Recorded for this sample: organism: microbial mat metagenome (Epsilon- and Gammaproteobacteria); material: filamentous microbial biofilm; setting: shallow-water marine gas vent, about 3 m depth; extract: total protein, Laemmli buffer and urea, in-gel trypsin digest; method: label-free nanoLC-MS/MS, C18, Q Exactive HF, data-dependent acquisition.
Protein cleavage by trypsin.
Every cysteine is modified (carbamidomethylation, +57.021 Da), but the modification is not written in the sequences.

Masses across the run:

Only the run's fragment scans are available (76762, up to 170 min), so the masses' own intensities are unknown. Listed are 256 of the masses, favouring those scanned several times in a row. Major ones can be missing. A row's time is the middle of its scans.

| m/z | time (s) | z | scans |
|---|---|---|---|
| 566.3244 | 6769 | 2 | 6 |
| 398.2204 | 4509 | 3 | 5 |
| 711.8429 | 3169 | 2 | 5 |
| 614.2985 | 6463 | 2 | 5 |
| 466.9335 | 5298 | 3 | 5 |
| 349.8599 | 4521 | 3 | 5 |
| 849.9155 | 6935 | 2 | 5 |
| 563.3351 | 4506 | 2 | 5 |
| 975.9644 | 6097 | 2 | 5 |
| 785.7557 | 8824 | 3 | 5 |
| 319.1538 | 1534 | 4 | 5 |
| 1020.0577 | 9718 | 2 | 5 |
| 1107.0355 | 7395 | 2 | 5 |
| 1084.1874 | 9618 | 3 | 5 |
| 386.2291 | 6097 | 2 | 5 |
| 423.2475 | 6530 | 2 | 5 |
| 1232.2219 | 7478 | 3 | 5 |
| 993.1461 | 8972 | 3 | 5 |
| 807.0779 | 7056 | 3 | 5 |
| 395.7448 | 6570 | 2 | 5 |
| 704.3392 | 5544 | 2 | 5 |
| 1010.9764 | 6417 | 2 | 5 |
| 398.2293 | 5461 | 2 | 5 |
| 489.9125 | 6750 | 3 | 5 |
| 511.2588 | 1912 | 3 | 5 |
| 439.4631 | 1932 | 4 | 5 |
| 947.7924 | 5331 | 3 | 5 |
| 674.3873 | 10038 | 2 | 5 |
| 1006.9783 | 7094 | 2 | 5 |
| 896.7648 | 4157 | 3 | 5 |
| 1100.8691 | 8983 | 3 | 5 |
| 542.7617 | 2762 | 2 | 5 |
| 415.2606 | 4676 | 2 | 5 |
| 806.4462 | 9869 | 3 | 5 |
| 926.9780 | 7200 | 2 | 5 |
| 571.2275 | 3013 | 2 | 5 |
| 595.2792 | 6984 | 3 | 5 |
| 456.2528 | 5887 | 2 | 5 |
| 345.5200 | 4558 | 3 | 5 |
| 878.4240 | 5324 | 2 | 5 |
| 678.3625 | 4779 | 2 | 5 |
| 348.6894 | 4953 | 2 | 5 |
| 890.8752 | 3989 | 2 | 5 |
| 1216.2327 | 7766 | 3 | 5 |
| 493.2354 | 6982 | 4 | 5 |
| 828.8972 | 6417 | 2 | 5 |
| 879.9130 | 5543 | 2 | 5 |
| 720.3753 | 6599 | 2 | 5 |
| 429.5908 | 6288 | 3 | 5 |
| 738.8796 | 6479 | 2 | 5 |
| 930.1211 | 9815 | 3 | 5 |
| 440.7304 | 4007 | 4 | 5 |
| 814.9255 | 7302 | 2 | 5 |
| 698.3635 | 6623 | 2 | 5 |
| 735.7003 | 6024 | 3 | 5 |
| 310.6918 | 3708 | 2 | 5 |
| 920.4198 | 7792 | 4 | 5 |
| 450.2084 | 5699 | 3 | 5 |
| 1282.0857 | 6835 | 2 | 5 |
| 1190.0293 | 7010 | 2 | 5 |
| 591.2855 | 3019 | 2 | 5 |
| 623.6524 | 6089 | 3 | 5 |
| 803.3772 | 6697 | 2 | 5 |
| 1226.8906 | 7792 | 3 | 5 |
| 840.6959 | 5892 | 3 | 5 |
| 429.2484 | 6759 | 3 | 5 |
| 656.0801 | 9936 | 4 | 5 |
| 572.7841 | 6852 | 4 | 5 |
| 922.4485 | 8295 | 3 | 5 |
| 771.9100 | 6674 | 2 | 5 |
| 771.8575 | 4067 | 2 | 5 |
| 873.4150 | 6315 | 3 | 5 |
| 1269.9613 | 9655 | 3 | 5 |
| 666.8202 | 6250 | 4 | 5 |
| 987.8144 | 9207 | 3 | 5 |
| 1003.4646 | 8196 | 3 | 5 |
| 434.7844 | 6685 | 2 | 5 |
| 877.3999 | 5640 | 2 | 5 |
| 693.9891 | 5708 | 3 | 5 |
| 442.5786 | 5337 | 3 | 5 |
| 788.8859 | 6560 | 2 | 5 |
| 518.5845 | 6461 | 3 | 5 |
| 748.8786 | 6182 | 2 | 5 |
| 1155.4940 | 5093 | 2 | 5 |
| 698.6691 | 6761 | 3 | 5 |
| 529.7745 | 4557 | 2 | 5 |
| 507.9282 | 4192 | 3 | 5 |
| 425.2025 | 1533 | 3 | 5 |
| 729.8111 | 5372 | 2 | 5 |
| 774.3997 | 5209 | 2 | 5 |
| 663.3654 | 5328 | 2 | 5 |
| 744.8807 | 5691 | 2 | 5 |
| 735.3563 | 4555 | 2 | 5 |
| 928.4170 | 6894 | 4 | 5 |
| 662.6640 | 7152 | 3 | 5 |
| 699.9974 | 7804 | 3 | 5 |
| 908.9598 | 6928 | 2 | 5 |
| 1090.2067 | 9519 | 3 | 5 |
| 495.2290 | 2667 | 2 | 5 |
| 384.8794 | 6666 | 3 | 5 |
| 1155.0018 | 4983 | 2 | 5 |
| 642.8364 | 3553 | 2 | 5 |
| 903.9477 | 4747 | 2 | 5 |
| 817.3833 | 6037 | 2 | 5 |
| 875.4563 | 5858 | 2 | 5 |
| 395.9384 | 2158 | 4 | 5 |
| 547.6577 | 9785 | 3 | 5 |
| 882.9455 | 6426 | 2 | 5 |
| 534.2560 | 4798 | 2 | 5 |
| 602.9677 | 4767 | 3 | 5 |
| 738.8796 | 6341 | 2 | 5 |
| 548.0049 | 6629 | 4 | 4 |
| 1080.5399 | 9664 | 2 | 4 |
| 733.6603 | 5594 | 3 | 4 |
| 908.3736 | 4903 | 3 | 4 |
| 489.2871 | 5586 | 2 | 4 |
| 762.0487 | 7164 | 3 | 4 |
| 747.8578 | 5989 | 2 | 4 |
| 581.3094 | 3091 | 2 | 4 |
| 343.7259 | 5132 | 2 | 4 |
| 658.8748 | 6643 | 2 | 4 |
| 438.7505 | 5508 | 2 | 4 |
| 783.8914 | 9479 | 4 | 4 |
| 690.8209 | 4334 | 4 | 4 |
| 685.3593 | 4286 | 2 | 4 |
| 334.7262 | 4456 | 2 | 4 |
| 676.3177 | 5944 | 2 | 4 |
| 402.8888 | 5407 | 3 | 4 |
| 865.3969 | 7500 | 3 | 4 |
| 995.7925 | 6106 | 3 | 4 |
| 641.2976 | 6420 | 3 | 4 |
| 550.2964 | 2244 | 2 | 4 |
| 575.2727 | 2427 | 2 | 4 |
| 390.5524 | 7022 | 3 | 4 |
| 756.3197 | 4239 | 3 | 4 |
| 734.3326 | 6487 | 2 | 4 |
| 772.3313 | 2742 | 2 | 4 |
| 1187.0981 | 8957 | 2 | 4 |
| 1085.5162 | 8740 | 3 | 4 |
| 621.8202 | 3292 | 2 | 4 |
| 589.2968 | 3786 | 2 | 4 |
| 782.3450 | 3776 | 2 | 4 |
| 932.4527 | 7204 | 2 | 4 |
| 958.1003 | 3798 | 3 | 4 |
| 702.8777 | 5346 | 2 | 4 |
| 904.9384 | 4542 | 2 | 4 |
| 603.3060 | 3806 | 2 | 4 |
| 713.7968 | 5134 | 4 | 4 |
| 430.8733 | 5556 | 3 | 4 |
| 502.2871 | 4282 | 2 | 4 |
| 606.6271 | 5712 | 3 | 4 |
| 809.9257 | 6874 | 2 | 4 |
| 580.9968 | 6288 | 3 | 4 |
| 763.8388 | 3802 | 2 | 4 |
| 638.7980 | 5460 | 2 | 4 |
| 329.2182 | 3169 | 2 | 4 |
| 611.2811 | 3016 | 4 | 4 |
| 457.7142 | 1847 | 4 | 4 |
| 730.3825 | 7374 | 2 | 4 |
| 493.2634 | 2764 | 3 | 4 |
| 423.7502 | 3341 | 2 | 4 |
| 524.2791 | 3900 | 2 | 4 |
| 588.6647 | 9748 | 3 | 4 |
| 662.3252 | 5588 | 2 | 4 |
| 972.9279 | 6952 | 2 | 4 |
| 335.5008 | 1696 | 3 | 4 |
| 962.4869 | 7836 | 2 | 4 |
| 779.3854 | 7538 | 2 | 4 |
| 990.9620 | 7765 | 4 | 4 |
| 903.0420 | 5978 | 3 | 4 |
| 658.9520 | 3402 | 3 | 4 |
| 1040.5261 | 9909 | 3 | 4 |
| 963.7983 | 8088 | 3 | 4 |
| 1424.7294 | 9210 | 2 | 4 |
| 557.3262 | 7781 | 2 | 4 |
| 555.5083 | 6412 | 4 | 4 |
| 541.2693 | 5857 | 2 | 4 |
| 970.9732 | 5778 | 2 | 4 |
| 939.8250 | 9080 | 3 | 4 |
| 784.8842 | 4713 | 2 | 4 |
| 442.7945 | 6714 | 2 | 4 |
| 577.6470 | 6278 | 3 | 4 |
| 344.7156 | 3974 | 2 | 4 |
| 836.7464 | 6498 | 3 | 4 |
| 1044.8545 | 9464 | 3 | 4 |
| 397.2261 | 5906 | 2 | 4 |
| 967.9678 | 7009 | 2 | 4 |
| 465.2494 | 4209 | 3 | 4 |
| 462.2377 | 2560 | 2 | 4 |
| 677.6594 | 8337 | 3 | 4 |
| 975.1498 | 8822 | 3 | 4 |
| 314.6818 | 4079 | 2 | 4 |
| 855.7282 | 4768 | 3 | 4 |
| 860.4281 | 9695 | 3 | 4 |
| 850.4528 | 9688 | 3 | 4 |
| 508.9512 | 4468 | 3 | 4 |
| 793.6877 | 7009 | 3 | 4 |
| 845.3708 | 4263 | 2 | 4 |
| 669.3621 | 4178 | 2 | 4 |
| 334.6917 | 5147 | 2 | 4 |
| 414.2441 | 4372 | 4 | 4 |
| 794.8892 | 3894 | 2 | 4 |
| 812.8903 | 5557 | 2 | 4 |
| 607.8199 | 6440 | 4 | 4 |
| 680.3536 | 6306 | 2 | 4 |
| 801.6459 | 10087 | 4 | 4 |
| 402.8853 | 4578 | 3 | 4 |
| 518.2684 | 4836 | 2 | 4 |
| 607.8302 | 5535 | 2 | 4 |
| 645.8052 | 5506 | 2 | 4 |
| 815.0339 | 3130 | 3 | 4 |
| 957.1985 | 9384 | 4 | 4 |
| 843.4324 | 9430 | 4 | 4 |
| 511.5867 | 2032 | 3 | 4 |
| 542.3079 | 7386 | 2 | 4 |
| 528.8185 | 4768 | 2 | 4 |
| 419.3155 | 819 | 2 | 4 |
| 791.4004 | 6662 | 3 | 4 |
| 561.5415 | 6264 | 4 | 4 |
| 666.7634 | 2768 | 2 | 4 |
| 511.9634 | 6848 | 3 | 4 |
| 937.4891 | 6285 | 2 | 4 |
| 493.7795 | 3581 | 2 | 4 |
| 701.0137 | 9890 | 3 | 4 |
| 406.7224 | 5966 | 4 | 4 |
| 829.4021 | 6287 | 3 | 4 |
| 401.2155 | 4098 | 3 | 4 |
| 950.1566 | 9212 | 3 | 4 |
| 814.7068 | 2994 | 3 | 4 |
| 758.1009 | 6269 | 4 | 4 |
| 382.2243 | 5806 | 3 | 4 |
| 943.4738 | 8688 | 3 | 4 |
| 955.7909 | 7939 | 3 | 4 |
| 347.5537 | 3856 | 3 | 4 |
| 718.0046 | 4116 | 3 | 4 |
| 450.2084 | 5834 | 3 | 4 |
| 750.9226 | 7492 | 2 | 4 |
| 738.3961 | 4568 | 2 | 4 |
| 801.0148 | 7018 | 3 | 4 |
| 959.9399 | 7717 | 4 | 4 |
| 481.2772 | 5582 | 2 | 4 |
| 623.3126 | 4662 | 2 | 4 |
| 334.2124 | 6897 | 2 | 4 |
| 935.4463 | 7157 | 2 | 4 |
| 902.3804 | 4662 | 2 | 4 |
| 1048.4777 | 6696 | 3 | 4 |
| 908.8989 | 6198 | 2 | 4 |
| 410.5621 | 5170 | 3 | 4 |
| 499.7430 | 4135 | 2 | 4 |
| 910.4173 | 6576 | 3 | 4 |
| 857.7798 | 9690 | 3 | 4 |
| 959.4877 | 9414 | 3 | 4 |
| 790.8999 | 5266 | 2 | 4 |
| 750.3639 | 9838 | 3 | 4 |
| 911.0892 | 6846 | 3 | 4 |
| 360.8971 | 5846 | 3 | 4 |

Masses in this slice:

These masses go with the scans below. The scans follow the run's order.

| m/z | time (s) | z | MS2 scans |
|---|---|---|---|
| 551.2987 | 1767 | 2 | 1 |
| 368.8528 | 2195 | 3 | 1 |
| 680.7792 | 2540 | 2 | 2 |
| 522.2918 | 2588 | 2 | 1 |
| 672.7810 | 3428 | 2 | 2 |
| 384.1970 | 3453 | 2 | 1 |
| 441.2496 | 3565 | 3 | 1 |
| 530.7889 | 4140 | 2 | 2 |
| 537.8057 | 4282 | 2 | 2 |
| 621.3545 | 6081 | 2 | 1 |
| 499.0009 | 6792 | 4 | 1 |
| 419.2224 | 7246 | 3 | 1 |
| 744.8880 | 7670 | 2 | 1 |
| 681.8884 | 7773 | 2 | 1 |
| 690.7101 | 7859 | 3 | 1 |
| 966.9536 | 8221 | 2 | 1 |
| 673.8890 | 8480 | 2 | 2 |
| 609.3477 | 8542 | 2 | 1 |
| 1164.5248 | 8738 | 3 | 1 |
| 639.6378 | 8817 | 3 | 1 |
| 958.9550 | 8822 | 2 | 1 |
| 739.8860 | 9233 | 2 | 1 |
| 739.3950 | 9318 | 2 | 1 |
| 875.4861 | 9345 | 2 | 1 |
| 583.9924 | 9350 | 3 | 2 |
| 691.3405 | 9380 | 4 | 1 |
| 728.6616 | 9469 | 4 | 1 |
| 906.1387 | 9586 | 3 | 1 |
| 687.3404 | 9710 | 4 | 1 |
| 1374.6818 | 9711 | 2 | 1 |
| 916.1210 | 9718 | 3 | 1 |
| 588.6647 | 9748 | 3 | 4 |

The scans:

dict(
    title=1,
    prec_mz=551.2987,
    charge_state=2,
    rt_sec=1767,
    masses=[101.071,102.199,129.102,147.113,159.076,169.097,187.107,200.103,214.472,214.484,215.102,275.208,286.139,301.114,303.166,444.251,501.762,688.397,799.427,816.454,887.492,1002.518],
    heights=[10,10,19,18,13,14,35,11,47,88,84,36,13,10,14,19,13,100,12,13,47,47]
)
First choice: VDAQGNEIKK (99%)
Matched peaks: 147.113 is y1; 275.208 is y2; 688.397 is y6; 816.454 is y7; 887.492 is y8; 444.251 is y8++; 1002.518 is y9; 501.762 is y9++; 215.102 is b2; 286.139 is b3; 129.102 is y1-H2O; 799.427 is y7-NH3; 187.107 is a2; 200.103 is int(AQ); 301.114 is int(GNE); 101.071 is Imm-Q

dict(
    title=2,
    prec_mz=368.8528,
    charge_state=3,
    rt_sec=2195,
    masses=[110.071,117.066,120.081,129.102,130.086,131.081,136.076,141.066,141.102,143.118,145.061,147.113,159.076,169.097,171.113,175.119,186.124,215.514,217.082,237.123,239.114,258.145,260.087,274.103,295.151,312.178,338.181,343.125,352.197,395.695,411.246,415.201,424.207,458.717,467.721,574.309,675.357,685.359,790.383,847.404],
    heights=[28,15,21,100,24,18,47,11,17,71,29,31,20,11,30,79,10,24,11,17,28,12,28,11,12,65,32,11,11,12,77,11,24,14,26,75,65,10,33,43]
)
First choice: VASGDTYVHR (99%)
Matched peaks: 175.119 is y1; 312.178 is y2; 411.246 is y3; 574.309 is y4; 675.357 is y5; 338.181 is y5++; 790.383 is y6; 395.695 is y6++; 847.404 is y7; 424.207 is y7++; 467.721 is y8++; 171.113 is b2; 258.145 is b3; 295.151 is y2-NH3; 415.201 is y7-H2O++; 458.717 is y8-H2O++; 143.118 is a2; 117.066 is int(SG-CO); 131.081 is int(AS-CO); 141.066 is int(AS-H2O); 145.061 is int(SG); 159.076 is int(AS); 217.082 is int(DT); 260.087 is int(SGD); 274.103 is int(GDT); 110.071 is Imm-H; 136.076 is Imm-Y

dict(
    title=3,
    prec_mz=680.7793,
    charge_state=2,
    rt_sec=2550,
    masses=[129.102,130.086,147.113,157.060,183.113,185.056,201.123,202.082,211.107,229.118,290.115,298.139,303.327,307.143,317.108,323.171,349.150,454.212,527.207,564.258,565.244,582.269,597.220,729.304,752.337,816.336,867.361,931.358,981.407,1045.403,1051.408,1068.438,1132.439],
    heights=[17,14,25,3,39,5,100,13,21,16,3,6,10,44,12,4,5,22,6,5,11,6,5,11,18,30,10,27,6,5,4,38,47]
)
First choice: EVSNDSM[Oxidation]QFCK (99%)
Matched peaks: 147.113 is y1; 307.143 is y2; 454.212 is y3; 582.269 is y4; 729.304 is y5; 816.336 is y6; 931.358 is y7; 1045.403 is y8; 1132.439 is y9; 229.118 is b2; 129.102 is y1-H2O; 130.086 is y1-NH3; 290.115 is y2-NH3; 564.258 is y4-H2O; 565.244 is y4-NH3; 752.337 is y6-CH4SO; 867.361 is y7-CH4SO; 981.407 is y8-CH4SO; 1068.438 is y9-CH4SO; 211.107 is b2-H2O; 298.139 is b3-H2O; 527.207 is b5-H2O; 201.123 is a2; 202.082 is int(SN); 317.108 is int(SND)

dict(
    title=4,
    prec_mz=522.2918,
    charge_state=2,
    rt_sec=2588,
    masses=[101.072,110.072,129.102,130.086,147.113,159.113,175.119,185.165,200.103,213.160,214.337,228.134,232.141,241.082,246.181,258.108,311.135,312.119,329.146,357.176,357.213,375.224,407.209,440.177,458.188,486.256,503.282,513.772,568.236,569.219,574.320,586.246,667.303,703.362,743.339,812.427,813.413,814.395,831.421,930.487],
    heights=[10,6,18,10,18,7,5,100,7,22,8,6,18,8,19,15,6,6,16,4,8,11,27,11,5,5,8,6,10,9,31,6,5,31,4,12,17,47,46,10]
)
First choice: LVQEAQEVK (99%)
Matched peaks: 147.113 is y1; 246.181 is y2; 375.224 is y3; 503.282 is y4; 574.320 is y5; 703.362 is y6; 831.421 is y7; 930.487 is y8; 213.160 is b2; 129.102 is y1-H2O; 130.086 is y1-NH3; 357.213 is y3-H2O; 486.256 is y4-NH3; 813.413 is y7-H2O; 814.395 is y7-NH3; 407.209 is y7-H2O++; 185.165 is a2; 513.772 is parent-NH3++; 200.103 is int(AQ); 228.134 is int(VQ); 258.108 is int(QE); 311.135 is int(QEA-H2O); 329.146 is int(QEA); 357.176 is int(VQE); 458.188 is int(EAQE); 101.072 is Imm-Q

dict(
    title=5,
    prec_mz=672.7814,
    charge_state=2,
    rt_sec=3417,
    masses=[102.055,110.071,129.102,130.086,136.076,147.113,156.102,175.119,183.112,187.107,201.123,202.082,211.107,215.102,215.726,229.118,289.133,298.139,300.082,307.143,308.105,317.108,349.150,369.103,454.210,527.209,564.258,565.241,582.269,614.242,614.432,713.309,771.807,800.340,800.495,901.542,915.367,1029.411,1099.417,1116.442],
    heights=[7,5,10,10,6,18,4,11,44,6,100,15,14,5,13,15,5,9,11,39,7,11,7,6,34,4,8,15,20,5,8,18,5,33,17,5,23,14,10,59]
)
Compared with scan 3, this peptide measures about 16.00 Da lighter. Recurring here: scan 3's b2, y1, y2, y3 and y4. Shifted by that mass: scan 3's y5 to 713.309, y6 to 800.340, y7 to 915.367, y8 to 1029.411, y9 to 1116.442.
First choice: EVSNDSMQFCK (99%)
Matched peaks: 147.113 is y1; 307.143 is y2; 454.210 is y3; 582.269 is y4; 713.309 is y5; 800.340 is y6; 915.367 is y7; 1029.411 is y8; 1116.442 is y9; 229.118 is b2; 129.102 is y1-H2O; 130.086 is y1-NH3; 289.133 is y2-H2O; 564.258 is y4-H2O; 565.241 is y4-NH3; 1099.417 is y9-NH3; 211.107 is b2-H2O; 298.139 is b3-H2O; 527.209 is b5-H2O; 614.242 is b6-H2O; 102.055 is a1; 201.123 is a2; 187.107 is int(VS); 202.082 is int(SN); 308.105 is int(FC); 317.108 is int(SND)

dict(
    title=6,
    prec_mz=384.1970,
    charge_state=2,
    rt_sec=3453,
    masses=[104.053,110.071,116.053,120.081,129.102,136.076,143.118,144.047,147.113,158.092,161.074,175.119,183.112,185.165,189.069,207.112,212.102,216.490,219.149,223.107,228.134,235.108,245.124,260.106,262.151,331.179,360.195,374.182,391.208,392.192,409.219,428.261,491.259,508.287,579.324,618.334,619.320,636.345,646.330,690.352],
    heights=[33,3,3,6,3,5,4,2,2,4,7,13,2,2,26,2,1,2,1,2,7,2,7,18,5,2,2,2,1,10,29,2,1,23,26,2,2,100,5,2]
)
First choice: MGAVFSR (95%)
Matched peaks: 175.119 is y1; 262.151 is y2; 409.219 is y3; 508.287 is y4; 579.324 is y5; 636.345 is y6; 189.069 is b2; 260.106 is b3; 158.092 is y1-NH3; 245.124 is y2-NH3; 391.208 is y3-H2O; 392.192 is y3-NH3; 491.259 is y4-NH3; 618.334 is y6-H2O; 619.320 is y6-NH3; 161.074 is a2; 207.112 is int(FS-CO); 228.134 is int(GAV); 235.108 is int(FS); 104.053 is Imm-M; 120.081 is Imm-F

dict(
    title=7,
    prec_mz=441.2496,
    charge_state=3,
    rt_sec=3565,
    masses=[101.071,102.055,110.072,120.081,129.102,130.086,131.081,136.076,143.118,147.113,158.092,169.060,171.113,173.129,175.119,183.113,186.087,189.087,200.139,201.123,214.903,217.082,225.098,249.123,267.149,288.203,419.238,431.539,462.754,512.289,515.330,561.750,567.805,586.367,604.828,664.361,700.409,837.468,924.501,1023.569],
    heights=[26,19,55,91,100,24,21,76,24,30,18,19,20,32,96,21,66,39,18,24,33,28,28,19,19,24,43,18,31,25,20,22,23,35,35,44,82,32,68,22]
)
First choice: LGQVSHNANLLR (99%)
Matched peaks: 175.119 is y1; 288.203 is y2; 515.330 is y4; 586.367 is y5; 700.409 is y6; 837.468 is y7; 419.238 is y7++; 924.501 is y8; 462.754 is y8++; 1023.569 is y9; 512.289 is y9++; 604.828 is y11++; 171.113 is b2; 158.092 is y1-NH3; 567.805 is y10-NH3++; 143.118 is a2; 186.087 is int(GQ); 225.098 is int(SH); 101.071 is Imm-Q; 110.072 is Imm-H

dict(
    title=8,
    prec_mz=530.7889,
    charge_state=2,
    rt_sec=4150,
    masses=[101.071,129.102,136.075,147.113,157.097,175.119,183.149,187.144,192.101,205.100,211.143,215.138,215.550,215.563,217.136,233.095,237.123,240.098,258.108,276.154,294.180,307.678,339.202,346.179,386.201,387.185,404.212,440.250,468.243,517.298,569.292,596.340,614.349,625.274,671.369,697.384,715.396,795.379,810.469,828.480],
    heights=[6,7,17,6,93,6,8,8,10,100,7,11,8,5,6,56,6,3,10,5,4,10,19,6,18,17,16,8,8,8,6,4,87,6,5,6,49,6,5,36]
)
First choice: TMITPIQEK (99%)
Matched peaks: 147.113 is y1; 276.154 is y2; 404.212 is y3; 517.298 is y4; 614.349 is y5; 307.678 is y5++; 715.396 is y6; 828.480 is y7; 233.095 is b2; 346.179 is b3; 129.102 is y1-H2O; 386.201 is y3-H2O; 387.185 is y3-NH3; 596.340 is y5-H2O; 697.384 is y6-H2O; 810.469 is y7-H2O; 205.100 is a2; 183.149 is int(PI-CO); 187.144 is int(IT-CO); 211.143 is int(PI); 215.138 is int(IT); 240.098 is int(QE-H2O); 258.108 is int(QE); 339.202 is int(PIQ); 440.250 is int(TPIQ); 468.243 is int(PIQE); 101.071 is Imm-Q

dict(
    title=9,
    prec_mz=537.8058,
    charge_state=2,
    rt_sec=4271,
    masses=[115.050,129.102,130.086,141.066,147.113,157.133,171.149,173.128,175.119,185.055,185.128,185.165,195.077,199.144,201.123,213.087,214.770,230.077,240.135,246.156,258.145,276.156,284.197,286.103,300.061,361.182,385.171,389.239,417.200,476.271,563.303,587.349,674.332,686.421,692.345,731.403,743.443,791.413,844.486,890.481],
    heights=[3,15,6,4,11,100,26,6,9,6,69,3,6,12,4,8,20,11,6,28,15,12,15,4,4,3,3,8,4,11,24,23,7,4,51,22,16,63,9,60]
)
First choice: AIVVESSLEK (99%)
Matched peaks: 147.113 is y1; 276.156 is y2; 389.239 is y3; 476.271 is y4; 563.303 is y5; 692.345 is y6; 791.413 is y7; 890.481 is y8; 185.128 is b2; 284.197 is b3; 129.102 is y1-H2O; 130.086 is y1-NH3; 258.145 is y2-H2O; 674.332 is y6-H2O; 157.133 is a2; 171.149 is int(VV-CO); 173.128 is int(SL-CO); 199.144 is int(VV); 201.123 is int(SL); 417.200 is int(ESSL)

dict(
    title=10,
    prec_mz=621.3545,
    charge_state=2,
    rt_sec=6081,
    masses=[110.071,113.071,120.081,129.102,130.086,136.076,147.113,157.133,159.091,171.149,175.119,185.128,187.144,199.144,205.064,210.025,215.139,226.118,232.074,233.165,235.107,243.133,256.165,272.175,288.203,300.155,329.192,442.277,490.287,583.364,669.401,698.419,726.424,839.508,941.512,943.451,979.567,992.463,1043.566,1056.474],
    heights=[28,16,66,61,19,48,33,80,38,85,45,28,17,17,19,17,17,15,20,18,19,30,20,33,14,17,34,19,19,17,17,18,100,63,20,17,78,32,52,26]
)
First choice: VVGM[Oxidation]LGQVLGPR (99%)
Matched peaks: 175.119 is y1; 272.175 is y2; 329.192 is y3; 442.277 is y4; 669.401 is y6; 726.424 is y7; 839.508 is y8; 1043.566 is y10; 199.144 is b2; 256.165 is b3; 979.567 is y10-CH4SO; 171.149 is a2

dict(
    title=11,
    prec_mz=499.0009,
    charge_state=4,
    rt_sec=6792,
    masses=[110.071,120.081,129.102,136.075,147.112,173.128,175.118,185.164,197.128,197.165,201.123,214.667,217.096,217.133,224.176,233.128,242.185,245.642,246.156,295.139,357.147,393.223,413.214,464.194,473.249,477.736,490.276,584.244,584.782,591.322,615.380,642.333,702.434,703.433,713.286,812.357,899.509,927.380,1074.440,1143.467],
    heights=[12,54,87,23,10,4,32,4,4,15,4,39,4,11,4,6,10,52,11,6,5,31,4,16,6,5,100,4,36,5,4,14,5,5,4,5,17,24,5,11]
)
First choice: KLPYGEHEVDFSTPFAR (99%)
Matched peaks: 175.118 is y1; 246.156 is y2; 393.223 is y3; 490.276 is y4; 245.642 is y4++; 591.322 is y5; 242.185 is b2; 413.214 is b7++; 477.736 is b8++; 584.782 is b10++; 473.249 is y4-NH3; 224.176 is b2-H2O; 584.244 is int(PYGEH); 713.286 is int(PYGEHE); 110.071 is Imm-H; 120.081 is Imm-F; 136.075 is Imm-Y

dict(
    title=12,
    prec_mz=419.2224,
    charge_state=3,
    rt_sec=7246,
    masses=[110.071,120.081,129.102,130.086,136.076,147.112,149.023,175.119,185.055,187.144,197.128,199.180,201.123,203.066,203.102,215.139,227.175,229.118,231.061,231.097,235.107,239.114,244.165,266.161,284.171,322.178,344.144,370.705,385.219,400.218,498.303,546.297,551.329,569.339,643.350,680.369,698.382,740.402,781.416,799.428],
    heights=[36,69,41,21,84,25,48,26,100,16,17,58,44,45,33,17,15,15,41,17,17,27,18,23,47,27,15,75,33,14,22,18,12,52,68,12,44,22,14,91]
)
First choice: DDLITEALTHK (99%)
Matched peaks: 147.112 is y1; 284.171 is y2; 385.219 is y3; 498.303 is y4; 569.339 is y5; 698.382 is y6; 799.428 is y7; 400.218 is y7++; 231.061 is b2; 344.144 is b3; 129.102 is y1-H2O; 130.086 is y1-NH3; 266.161 is y2-H2O; 551.329 is y5-H2O; 680.369 is y6-H2O; 781.416 is y7-H2O; 203.066 is a2; 110.071 is Imm-H

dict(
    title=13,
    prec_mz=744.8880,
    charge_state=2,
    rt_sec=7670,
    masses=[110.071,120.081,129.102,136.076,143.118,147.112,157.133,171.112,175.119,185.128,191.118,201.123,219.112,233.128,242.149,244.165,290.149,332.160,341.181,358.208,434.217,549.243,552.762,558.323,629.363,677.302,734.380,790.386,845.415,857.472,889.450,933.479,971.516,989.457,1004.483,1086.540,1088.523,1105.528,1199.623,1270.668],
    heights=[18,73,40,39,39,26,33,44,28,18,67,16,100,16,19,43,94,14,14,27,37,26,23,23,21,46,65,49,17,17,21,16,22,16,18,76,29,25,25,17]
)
First choice: AFAIDNIDASLNPK (99%)
Matched peaks: 147.112 is y1; 244.165 is y2; 358.208 is y3; 558.323 is y5; 629.363 is y6; 857.472 is y8; 971.516 is y9; 1086.540 is y10; 1199.623 is y11; 1270.668 is y12; 219.112 is b2; 290.149 is b3; 129.102 is y1-H2O; 341.181 is y3-NH3; 191.118 is a2; 157.133 is int(AI-CO); 185.128 is int(AI); 201.123 is int(SL); 120.081 is Imm-F

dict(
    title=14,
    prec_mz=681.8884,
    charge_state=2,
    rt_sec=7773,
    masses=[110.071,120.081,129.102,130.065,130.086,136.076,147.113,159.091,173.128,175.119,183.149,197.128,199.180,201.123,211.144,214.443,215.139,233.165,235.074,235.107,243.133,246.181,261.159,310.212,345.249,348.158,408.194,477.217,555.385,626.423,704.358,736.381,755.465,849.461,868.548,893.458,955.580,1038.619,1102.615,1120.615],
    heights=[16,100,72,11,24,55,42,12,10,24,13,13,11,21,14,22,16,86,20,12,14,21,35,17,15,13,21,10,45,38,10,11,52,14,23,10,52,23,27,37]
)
First choice: FIM[Oxidation]SLEAPIVVK (99%)
Matched peaks: 147.113 is y1; 246.181 is y2; 345.249 is y3; 555.385 is y5; 626.423 is y6; 755.465 is y7; 868.548 is y8; 955.580 is y9; 1102.615 is y10; 261.159 is b2; 408.194 is b3; 129.102 is y1-H2O; 130.086 is y1-NH3; 1038.619 is y10-CH4SO; 477.217 is b4-H2O; 233.165 is a2; 173.128 is int(SL-CO); 183.149 is int(PI-CO); 201.123 is int(SL); 211.144 is int(PI); 215.139 is int(LE-CO); 235.074 is int(M[Oxidation]S); 243.133 is int(LE); 310.212 is int(PIV); 348.158 is int(IM[Oxidation]S); 120.081 is Imm-F

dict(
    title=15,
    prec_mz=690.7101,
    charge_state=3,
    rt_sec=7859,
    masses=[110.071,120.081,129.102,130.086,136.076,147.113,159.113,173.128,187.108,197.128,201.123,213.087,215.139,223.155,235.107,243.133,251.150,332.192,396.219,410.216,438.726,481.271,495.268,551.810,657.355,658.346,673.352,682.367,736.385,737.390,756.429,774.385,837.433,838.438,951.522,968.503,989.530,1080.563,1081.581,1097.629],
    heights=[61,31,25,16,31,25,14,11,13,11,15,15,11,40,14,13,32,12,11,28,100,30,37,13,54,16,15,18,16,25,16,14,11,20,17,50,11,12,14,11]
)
First choice: HIFNLGHGILPDVPVENAK (99%)
Matched peaks: 147.113 is y1; 332.192 is y3; 657.355 is y6; 756.429 is y7; 968.503 is y9; 1081.581 is y10; 251.150 is b2; 682.367 is b6; 410.216 is b7++; 438.726 is b8++; 989.530 is b9; 495.268 is b9++; 551.810 is b10++; 129.102 is y1-H2O; 130.086 is y1-NH3; 201.123 is y2-NH3; 223.155 is a2; 197.128 is int(VP); 213.087 is int(PD); 110.071 is Imm-H; 120.081 is Imm-F

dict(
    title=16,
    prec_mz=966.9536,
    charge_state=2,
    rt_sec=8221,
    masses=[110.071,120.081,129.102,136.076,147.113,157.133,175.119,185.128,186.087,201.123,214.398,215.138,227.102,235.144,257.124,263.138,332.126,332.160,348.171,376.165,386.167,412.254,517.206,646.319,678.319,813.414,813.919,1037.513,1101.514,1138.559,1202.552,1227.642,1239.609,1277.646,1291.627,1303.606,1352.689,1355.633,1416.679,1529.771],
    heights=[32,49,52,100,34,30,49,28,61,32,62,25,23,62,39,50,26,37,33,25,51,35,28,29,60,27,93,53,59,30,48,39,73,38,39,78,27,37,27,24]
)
First choice: NAAEMLTTGSLNFM[Oxidation]FNR (99%)
Matched peaks: 175.119 is y1; 1101.514 is y9; 1202.552 is y10; 1303.606 is y11; 1416.679 is y12; 186.087 is b2; 257.124 is b3; 386.167 is b4; 517.206 is b5; 1037.513 is y9-CH4SO; 1138.559 is y10-CH4SO; 1239.609 is y11-CH4SO; 1352.689 is y12-CH4SO; 332.126 is int(AEM); 120.081 is Imm-F

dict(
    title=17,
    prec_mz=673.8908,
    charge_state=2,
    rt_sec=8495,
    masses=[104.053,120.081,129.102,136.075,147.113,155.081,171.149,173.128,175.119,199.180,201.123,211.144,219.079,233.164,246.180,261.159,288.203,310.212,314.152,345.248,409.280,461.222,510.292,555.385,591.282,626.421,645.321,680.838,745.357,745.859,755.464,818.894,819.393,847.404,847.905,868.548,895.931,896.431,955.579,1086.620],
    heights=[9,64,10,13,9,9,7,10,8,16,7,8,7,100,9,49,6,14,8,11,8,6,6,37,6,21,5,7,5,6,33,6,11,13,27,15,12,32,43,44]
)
Against scan 14, the neutral mass is about 16.00 Da lighter. Shared peaks include that scan's y1, y2, y3, y5, y6, y7, y8 and y9. Moved by the same mass: that scan's y10 to 1086.620.
First choice: FIMSLEAPIVVK (99%)
Matched peaks: 147.113 is y1; 246.180 is y2; 345.248 is y3; 555.385 is y5; 626.421 is y6; 755.464 is y7; 868.548 is y8; 955.579 is y9; 1086.620 is y10; 261.159 is b2; 129.102 is y1-H2O; 461.222 is b4-H2O; 233.164 is a2; 173.128 is int(SL-CO); 201.123 is int(SL); 211.144 is int(PI); 219.079 is int(MS); 310.212 is int(PIV); 409.280 is int(PIVV); 104.053 is Imm-M; 120.081 is Imm-F

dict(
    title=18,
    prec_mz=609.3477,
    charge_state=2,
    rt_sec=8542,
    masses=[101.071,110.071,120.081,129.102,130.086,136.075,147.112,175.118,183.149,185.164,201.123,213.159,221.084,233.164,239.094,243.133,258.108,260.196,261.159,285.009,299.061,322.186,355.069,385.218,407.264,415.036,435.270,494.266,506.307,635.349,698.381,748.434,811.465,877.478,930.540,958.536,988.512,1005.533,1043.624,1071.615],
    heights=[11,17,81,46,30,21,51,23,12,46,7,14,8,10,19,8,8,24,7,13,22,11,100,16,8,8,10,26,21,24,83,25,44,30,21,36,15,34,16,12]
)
First choice: IVQELE[Methyl]GLFR (30%)
Matched peaks: 175.118 is y1; 322.186 is y2; 435.270 is y3; 635.349 is y5; 748.434 is y6; 877.478 is y7; 1005.533 is y8; 213.159 is b2; 988.512 is y8-NH3; 494.266 is y8-H2O++; 185.164 is a2; 101.071 is Imm-Q; 120.081 is Imm-F

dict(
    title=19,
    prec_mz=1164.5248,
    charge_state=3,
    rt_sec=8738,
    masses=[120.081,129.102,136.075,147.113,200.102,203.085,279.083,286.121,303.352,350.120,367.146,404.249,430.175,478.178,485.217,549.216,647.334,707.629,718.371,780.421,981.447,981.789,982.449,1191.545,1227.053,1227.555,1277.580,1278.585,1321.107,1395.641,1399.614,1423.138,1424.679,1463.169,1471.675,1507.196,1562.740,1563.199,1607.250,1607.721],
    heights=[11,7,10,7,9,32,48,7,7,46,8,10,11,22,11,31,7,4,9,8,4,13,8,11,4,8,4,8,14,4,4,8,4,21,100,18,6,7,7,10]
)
First choice: M[Oxidation]MAQAPGFSTAWENSLQEAEREYEANESGLK with an M+1 precursor (50%) or MM[Oxidation]AQAPGFSTAWENSLQEAEREYEANESGLK with an M+1 precursor (40%)
Localization is not certain.
Matched peaks for the leading candidate: 147.113 is y1; 404.249 is y4; 647.334 is y6; 718.371 is y7; 1191.545 is y20++; 1227.053 is y21++; 1277.580 is y22++; 1321.107 is y23++; 1423.138 is y25++; 1471.675 is y26++; 1507.196 is y27++; 279.083 is b2; 350.120 is b3; 478.178 is b4; 549.216 is b5; 129.102 is y1-H2O; 1278.585 is y11-NH3; 1607.721 is y14-NH3; 1463.169 is y26-NH3++; 286.121 is b3-CH4SO; 485.217 is b5-CH4SO; 200.102 is int(AQ); 203.085 is int(MA); 430.175 is int(WEN); 120.081 is Imm-F; 136.075 is Imm-Y; 1227.555 is y21++ isotope

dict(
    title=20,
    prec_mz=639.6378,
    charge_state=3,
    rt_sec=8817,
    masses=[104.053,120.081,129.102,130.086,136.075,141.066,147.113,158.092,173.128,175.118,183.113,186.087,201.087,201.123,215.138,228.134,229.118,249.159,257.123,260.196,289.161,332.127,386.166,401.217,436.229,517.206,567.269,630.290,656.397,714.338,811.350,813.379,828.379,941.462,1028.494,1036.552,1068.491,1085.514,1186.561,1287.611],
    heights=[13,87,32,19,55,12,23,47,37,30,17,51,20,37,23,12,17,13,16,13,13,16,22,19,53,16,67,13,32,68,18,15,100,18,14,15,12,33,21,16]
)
Compared with scan 16, the neutral mass is about 16.00 Da lighter. The peaks in common include scan 16's b2, b3, b4, b5 and y1. Moved by the same mass: scan 16's y9 to 1085.514, y10 to 1186.561, y11 to 1287.611.
First choice: NAAEMLTTGSLNFMFNR (99%)
Matched peaks: 175.118 is y1; 289.161 is y2; 436.229 is y3; 567.269 is y4; 714.338 is y5; 828.379 is y6; 941.462 is y7; 1028.494 is y8; 1085.514 is y9; 1186.561 is y10; 1287.611 is y11; 186.087 is b2; 257.123 is b3; 386.166 is b4; 517.206 is b5; 630.290 is b6; 811.350 is y6-NH3; 1068.491 is y9-NH3; 158.092 is a2; 173.128 is int(SL-CO); 183.113 is int(SL-H2O); 201.087 is int(AE); 201.123 is int(SL); 215.138 is int(LT); 228.134 is int(LN); 332.127 is int(AEM); 104.053 is Imm-M; 120.081 is Imm-F

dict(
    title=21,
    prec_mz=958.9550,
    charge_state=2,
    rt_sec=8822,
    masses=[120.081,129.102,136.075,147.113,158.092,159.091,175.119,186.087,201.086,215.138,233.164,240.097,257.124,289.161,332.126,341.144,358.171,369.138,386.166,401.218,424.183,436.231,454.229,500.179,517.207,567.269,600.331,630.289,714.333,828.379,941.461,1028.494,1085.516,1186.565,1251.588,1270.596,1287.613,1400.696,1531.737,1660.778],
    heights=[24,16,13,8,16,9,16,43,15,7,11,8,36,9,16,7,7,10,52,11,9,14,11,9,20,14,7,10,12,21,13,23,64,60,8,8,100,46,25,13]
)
The same neutral mass as scan 20, at another charge and at about the same time. Recurring here: that scan's y4, y5, y6, y7, y8, y9, y10 and y11.
First choice: NAAEMLTTGSLNFMFNR (99%)
Matched peaks: 175.119 is y1; 289.161 is y2; 436.231 is y3; 567.269 is y4; 714.333 is y5; 828.379 is y6; 941.461 is y7; 1028.494 is y8; 1085.516 is y9; 1186.565 is y10; 1287.613 is y11; 1400.696 is y12; 1531.737 is y13; 1660.778 is y14; 186.087 is b2; 257.124 is b3; 386.166 is b4; 517.207 is b5; 630.289 is b6; 1270.596 is y11-NH3; 240.097 is b3-NH3; 369.138 is b4-NH3; 500.179 is b5-NH3; 158.092 is a2; 358.171 is a4; 201.086 is int(AE); 215.138 is int(LT); 332.126 is int(AEM); 120.081 is Imm-F

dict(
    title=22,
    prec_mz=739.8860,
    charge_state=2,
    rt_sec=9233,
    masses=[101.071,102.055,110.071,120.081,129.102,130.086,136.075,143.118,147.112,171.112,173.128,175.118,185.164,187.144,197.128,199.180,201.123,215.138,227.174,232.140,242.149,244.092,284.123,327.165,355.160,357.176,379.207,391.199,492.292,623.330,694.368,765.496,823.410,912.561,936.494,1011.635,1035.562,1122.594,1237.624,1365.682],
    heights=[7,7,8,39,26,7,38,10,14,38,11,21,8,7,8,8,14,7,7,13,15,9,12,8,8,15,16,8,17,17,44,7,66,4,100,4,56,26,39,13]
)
First choice: LGAN[Deamidated]SVLEAMLFGR (99%)
Matched peaks: 175.118 is y1; 232.140 is y2; 379.207 is y3; 492.292 is y4; 623.330 is y5; 694.368 is y6; 823.410 is y7; 936.494 is y8; 1035.562 is y9; 1122.594 is y10; 1237.624 is y11; 1365.682 is y13; 171.112 is b2; 242.149 is b3; 357.176 is b4; 143.118 is a2; 244.092 is int(GAN[Deamidated]); 102.055 is Imm-E; 120.081 is Imm-F

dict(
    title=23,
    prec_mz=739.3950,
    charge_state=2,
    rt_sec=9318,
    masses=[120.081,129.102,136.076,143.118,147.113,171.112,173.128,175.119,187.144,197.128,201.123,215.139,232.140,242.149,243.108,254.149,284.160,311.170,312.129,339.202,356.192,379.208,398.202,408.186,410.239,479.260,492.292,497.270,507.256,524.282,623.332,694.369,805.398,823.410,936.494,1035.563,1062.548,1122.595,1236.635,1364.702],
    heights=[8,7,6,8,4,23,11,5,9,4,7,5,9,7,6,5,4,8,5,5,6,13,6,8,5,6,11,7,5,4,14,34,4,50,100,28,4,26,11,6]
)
Against scan 22, this peptide measures about 0.98 Da lighter. Recurring here: that scan's y3, y4, y5, y6, y7, y8, y9 and y10. Moved by the same mass: scan 22's b4 to 356.192, y11 to 1236.635, y13 to 1364.702.
First choice: LGANSVLEAMLFGR (99%)
Matched peaks: 175.119 is y1; 232.140 is y2; 379.208 is y3; 492.292 is y4; 623.332 is y5; 694.369 is y6; 823.410 is y7; 936.494 is y8; 1035.563 is y9; 1122.595 is y10; 1236.635 is y11; 1364.702 is y13; 171.112 is b2; 242.149 is b3; 356.192 is b4; 805.398 is y7-H2O; 524.282 is b6-H2O; 143.118 is a2; 243.108 is int(GAN); 120.081 is Imm-F

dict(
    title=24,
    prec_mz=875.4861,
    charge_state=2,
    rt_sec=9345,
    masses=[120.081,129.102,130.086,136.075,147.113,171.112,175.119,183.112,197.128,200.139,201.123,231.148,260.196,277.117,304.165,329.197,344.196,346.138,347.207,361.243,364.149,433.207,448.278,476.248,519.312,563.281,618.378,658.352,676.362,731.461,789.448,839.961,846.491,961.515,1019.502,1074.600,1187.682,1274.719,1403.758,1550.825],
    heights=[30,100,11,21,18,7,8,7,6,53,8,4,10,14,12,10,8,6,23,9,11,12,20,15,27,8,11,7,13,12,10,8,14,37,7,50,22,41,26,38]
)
First choice: AKFESLIDDLVASTIK (99%)
Matched peaks: 147.113 is y1; 260.196 is y2; 361.243 is y3; 448.278 is y4; 519.312 is y5; 618.378 is y6; 731.461 is y7; 846.491 is y8; 961.515 is y9; 1074.600 is y10; 1187.682 is y11; 1274.719 is y12; 1403.758 is y13; 1550.825 is y14; 839.961 is y15++; 200.139 is b2; 347.207 is b3; 476.248 is b4; 563.281 is b5; 676.362 is b6; 789.448 is b7; 1019.502 is b9; 129.102 is y1-H2O; 130.086 is y1-NH3; 183.112 is b2-NH3; 329.197 is b3-H2O; 658.352 is b6-H2O; 171.112 is int(VA); 201.123 is int(SL); 277.117 is int(FE); 346.138 is int(FES-H2O); 364.149 is int(FES); 120.081 is Imm-F

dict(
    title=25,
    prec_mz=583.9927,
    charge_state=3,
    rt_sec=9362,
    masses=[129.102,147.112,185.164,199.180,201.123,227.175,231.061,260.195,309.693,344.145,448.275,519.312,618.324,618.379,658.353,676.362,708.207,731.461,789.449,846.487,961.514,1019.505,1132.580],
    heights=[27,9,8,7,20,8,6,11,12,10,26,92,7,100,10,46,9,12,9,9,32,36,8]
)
The same neutral mass as scan 24, in a different charge state and at about the same time. Recurring here: scan 24's y1, y2, y4, y5, y6, y7, y8 and y9.
First choice: AKFESLIDDLVASTIK (99%)
Matched peaks: 147.112 is y1; 260.195 is y2; 448.275 is y4; 519.312 is y5; 618.379 is y6; 309.693 is y6++; 731.461 is y7; 846.487 is y8; 961.514 is y9; 676.362 is b6; 789.449 is b7; 1019.505 is b9; 1132.580 is b10; 129.102 is y1-H2O; 658.353 is b6-H2O; 199.180 is int(LI-CO); 201.123 is int(SL); 227.175 is int(LI); 231.061 is int(DD); 344.145 is int(IDD)

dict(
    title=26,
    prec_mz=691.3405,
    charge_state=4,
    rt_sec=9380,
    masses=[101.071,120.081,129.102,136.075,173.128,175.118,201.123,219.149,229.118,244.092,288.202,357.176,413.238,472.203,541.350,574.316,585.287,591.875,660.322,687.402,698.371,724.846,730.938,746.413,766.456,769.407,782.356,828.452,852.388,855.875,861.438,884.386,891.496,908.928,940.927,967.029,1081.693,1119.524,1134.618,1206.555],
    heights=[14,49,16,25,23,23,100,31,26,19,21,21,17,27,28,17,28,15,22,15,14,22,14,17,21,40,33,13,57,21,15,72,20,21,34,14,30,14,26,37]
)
First choice: DLQDIIAILGM[Oxidation]DELSEEDKNTVER (99%)
Matched peaks: 175.118 is y1; 746.413 is y6; 861.438 is y7; 1119.524 is y9; 1206.555 is y10; 660.322 is y11++; 724.846 is y12++; 782.356 is y13++; 855.875 is y14++; 884.386 is y15++; 940.927 is y16++; 229.118 is b2; 357.176 is b3; 472.203 is b4; 585.287 is b5; 698.371 is b6; 769.407 is b7; 852.388 is y15-CH4SO++; 908.928 is y16-CH4SO++; 201.123 is a2; 244.092 is int(QD); 413.238 is int(DIIA); 101.071 is Imm-Q

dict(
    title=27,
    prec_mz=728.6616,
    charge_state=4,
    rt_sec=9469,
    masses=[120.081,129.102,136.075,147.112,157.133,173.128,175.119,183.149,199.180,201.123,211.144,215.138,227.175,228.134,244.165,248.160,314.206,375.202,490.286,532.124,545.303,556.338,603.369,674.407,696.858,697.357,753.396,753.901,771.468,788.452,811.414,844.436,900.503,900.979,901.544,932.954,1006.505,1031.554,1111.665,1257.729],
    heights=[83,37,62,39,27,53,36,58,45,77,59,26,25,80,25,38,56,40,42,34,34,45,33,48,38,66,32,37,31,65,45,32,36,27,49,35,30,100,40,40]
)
First choice: INFVANKEGVEKDELIPLLNAILETK with an M+1 precursor (80%) or INFVAN[Deamidated]KEGVEKDELIPLLNAILETK (10%)
Either deamidation, or the instrument picked a heavier isotope.
Matched peaks for the leading candidate: 147.112 is y1; 248.160 is y2; 490.286 is y4; 603.369 is y5; 674.407 is y6; 788.452 is y7; 1111.665 is y10; 556.338 is y10++; 228.134 is b2; 375.202 is b3; 545.303 is b5; 129.102 is y1-H2O; 120.081 is Imm-F

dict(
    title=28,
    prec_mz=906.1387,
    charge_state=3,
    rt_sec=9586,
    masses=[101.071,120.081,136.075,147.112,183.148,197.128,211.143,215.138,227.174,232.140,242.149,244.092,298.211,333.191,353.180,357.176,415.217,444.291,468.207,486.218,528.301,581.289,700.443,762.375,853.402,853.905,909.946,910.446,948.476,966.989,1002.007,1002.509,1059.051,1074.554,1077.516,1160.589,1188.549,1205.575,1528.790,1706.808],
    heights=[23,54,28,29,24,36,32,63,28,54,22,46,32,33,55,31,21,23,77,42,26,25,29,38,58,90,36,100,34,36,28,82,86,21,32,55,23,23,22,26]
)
First choice: ELKDIIAILGMDELSEEDRSLVAR with an M+1 precursor (90%)
Matched peaks: 1074.554 is y9; 1706.808 is y15; 853.905 is y15++; 910.446 is y16++; 966.989 is y17++; 1002.509 is y18++; 1059.051 is y19++; 215.138 is a2; 298.211 is int(IIA)

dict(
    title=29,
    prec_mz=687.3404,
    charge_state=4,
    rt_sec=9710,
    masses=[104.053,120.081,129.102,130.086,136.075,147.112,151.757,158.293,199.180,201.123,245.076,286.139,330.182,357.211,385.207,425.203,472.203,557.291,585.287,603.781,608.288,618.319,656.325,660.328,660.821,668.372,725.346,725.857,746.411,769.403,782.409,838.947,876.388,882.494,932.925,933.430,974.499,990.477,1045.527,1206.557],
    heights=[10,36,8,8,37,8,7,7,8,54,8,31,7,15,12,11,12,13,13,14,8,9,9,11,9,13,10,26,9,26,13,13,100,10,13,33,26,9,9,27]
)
Against scan 26, the neutral mass is about 16.00 Da lighter. Recurring here: that scan's b4, b5, b7, y6, y10 and y11++. Shifted by that mass, divided by the ion's charge: that scan's y15++ to 876.388, y16++ to 932.925.
First choice: DLQDIIAILGMDELSEEDKNTVER (90%)
Matched peaks: 618.319 is y5; 746.411 is y6; 990.477 is y8; 1206.557 is y10; 603.781 is y10++; 660.328 is y11++; 876.388 is y15++; 932.925 is y16++; 472.203 is b4; 585.287 is b5; 769.403 is b7; 882.494 is b8; 201.123 is a2; 557.291 is a5; 245.076 is int(DE); 104.053 is Imm-M

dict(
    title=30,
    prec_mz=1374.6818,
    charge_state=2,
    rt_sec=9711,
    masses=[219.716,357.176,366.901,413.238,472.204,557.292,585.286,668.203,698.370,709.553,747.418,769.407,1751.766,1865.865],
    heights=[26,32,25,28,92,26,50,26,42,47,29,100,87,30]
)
First choice: DLQDIIAILGMDELSEEDKNTVER with an M+2 precursor (90%)
Matched peaks: 1751.766 is y15; 357.176 is b3; 472.204 is b4; 585.286 is b5; 698.370 is b6; 769.407 is b7; 557.292 is a5; 413.238 is int(DIIA)

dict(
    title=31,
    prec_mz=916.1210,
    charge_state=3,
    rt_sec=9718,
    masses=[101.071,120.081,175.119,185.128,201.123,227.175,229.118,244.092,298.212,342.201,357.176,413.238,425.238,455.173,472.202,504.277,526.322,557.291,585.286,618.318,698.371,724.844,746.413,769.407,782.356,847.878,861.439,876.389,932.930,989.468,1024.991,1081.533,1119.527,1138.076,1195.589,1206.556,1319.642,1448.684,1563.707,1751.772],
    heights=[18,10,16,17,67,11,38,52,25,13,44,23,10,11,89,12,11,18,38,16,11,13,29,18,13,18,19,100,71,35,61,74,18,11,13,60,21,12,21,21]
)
The same neutral mass as scan 29, in a different charge state and at about the same time. Shared peaks include that scan's b4, b5, b7, y5, y6, y10, y15++ and y16++.
First choice: DLQDIIAILGMDELSEEDKNTVER (99%)
Matched peaks: 175.119 is y1; 504.277 is y4; 618.318 is y5; 746.413 is y6; 861.439 is y7; 1119.527 is y9; 1206.556 is y10; 1319.642 is y11; 1448.684 is y12; 724.844 is y12++; 1563.707 is y13; 782.356 is y13++; 847.878 is y14++; 1751.772 is y15; 876.389 is y15++; 932.930 is y16++; 989.468 is y17++; 1024.991 is y18++; 1081.533 is y19++; 1138.076 is y20++; 1195.589 is y21++; 229.118 is b2; 357.176 is b3; 472.202 is b4; 585.286 is b5; 698.371 is b6; 769.407 is b7; 455.173 is b4-NH3; 201.123 is a2; 557.291 is a5; 185.128 is int(IA); 227.175 is int(II); 244.092 is int(QD); 298.212 is int(IIA); 342.201 is int(DII); 413.238 is int(DIIA); 101.071 is Imm-Q

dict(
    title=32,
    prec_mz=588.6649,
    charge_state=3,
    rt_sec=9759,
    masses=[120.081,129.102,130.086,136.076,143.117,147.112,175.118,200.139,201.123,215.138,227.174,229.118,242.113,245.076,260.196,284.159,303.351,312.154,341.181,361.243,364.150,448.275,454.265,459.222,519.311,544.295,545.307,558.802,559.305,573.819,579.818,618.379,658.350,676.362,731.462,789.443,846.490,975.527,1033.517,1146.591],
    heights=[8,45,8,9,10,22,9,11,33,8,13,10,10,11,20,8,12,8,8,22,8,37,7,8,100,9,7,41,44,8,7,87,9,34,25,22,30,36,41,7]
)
First choice: unidentified

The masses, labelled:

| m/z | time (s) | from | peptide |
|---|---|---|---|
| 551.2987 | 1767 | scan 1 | VDAQGNEIKK |
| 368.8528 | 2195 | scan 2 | VASGDTYVHR |
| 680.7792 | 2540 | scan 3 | EVSNDSM[Oxidation]QFCK |
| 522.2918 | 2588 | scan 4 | LVQEAQEVK |
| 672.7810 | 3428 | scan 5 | EVSNDSMQFCK |
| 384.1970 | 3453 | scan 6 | MGAVFSR |
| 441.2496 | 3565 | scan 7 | LGQVSHNANLLR |
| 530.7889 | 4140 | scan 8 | TMITPIQEK |
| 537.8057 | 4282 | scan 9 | AIVVESSLEK |
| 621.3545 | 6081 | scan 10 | VVGM[Oxidation]LGQVLGPR |
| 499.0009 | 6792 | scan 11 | KLPYGEHEVDFSTPFAR |
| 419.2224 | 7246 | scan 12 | DDLITEALTHK |
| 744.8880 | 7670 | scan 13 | AFAIDNIDASLNPK |
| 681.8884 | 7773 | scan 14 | FIM[Oxidation]SLEAPIVVK |
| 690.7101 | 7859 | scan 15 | HIFNLGHGILPDVPVENAK |
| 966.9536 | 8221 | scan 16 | NAAEMLTTGSLNFM[Oxidation]FNR |
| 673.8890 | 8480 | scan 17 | FIMSLEAPIVVK |
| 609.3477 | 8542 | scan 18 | IVQELE[Methyl]GLFR (only a guess) |
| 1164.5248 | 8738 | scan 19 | M[Oxidation]MAQAPGFSTAWENSLQEAEREYEANESGLK with an M+1 precursor (site uncertain) |
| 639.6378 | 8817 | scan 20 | NAAEMLTTGSLNFMFNR |
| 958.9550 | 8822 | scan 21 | NAAEMLTTGSLNFMFNR |
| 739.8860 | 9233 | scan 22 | LGAN[Deamidated]SVLEAMLFGR |
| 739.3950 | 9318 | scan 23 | LGANSVLEAMLFGR |
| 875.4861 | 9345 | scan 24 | AKFESLIDDLVASTIK |
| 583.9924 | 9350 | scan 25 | AKFESLIDDLVASTIK |
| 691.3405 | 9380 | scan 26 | DLQDIIAILGM[Oxidation]DELSEEDKNTVER |
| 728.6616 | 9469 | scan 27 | INFVANKEGVEKDELIPLLNAILETK with an M+1 precursor (uncertain) |
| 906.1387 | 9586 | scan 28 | ELKDIIAILGMDELSEEDRSLVAR with an M+1 precursor |
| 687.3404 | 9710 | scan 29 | DLQDIIAILGMDELSEEDKNTVER |
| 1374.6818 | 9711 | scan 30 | DLQDIIAILGMDELSEEDKNTVER with an M+2 precursor |
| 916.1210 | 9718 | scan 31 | DLQDIIAILGMDELSEEDKNTVER |
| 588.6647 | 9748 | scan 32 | unknown |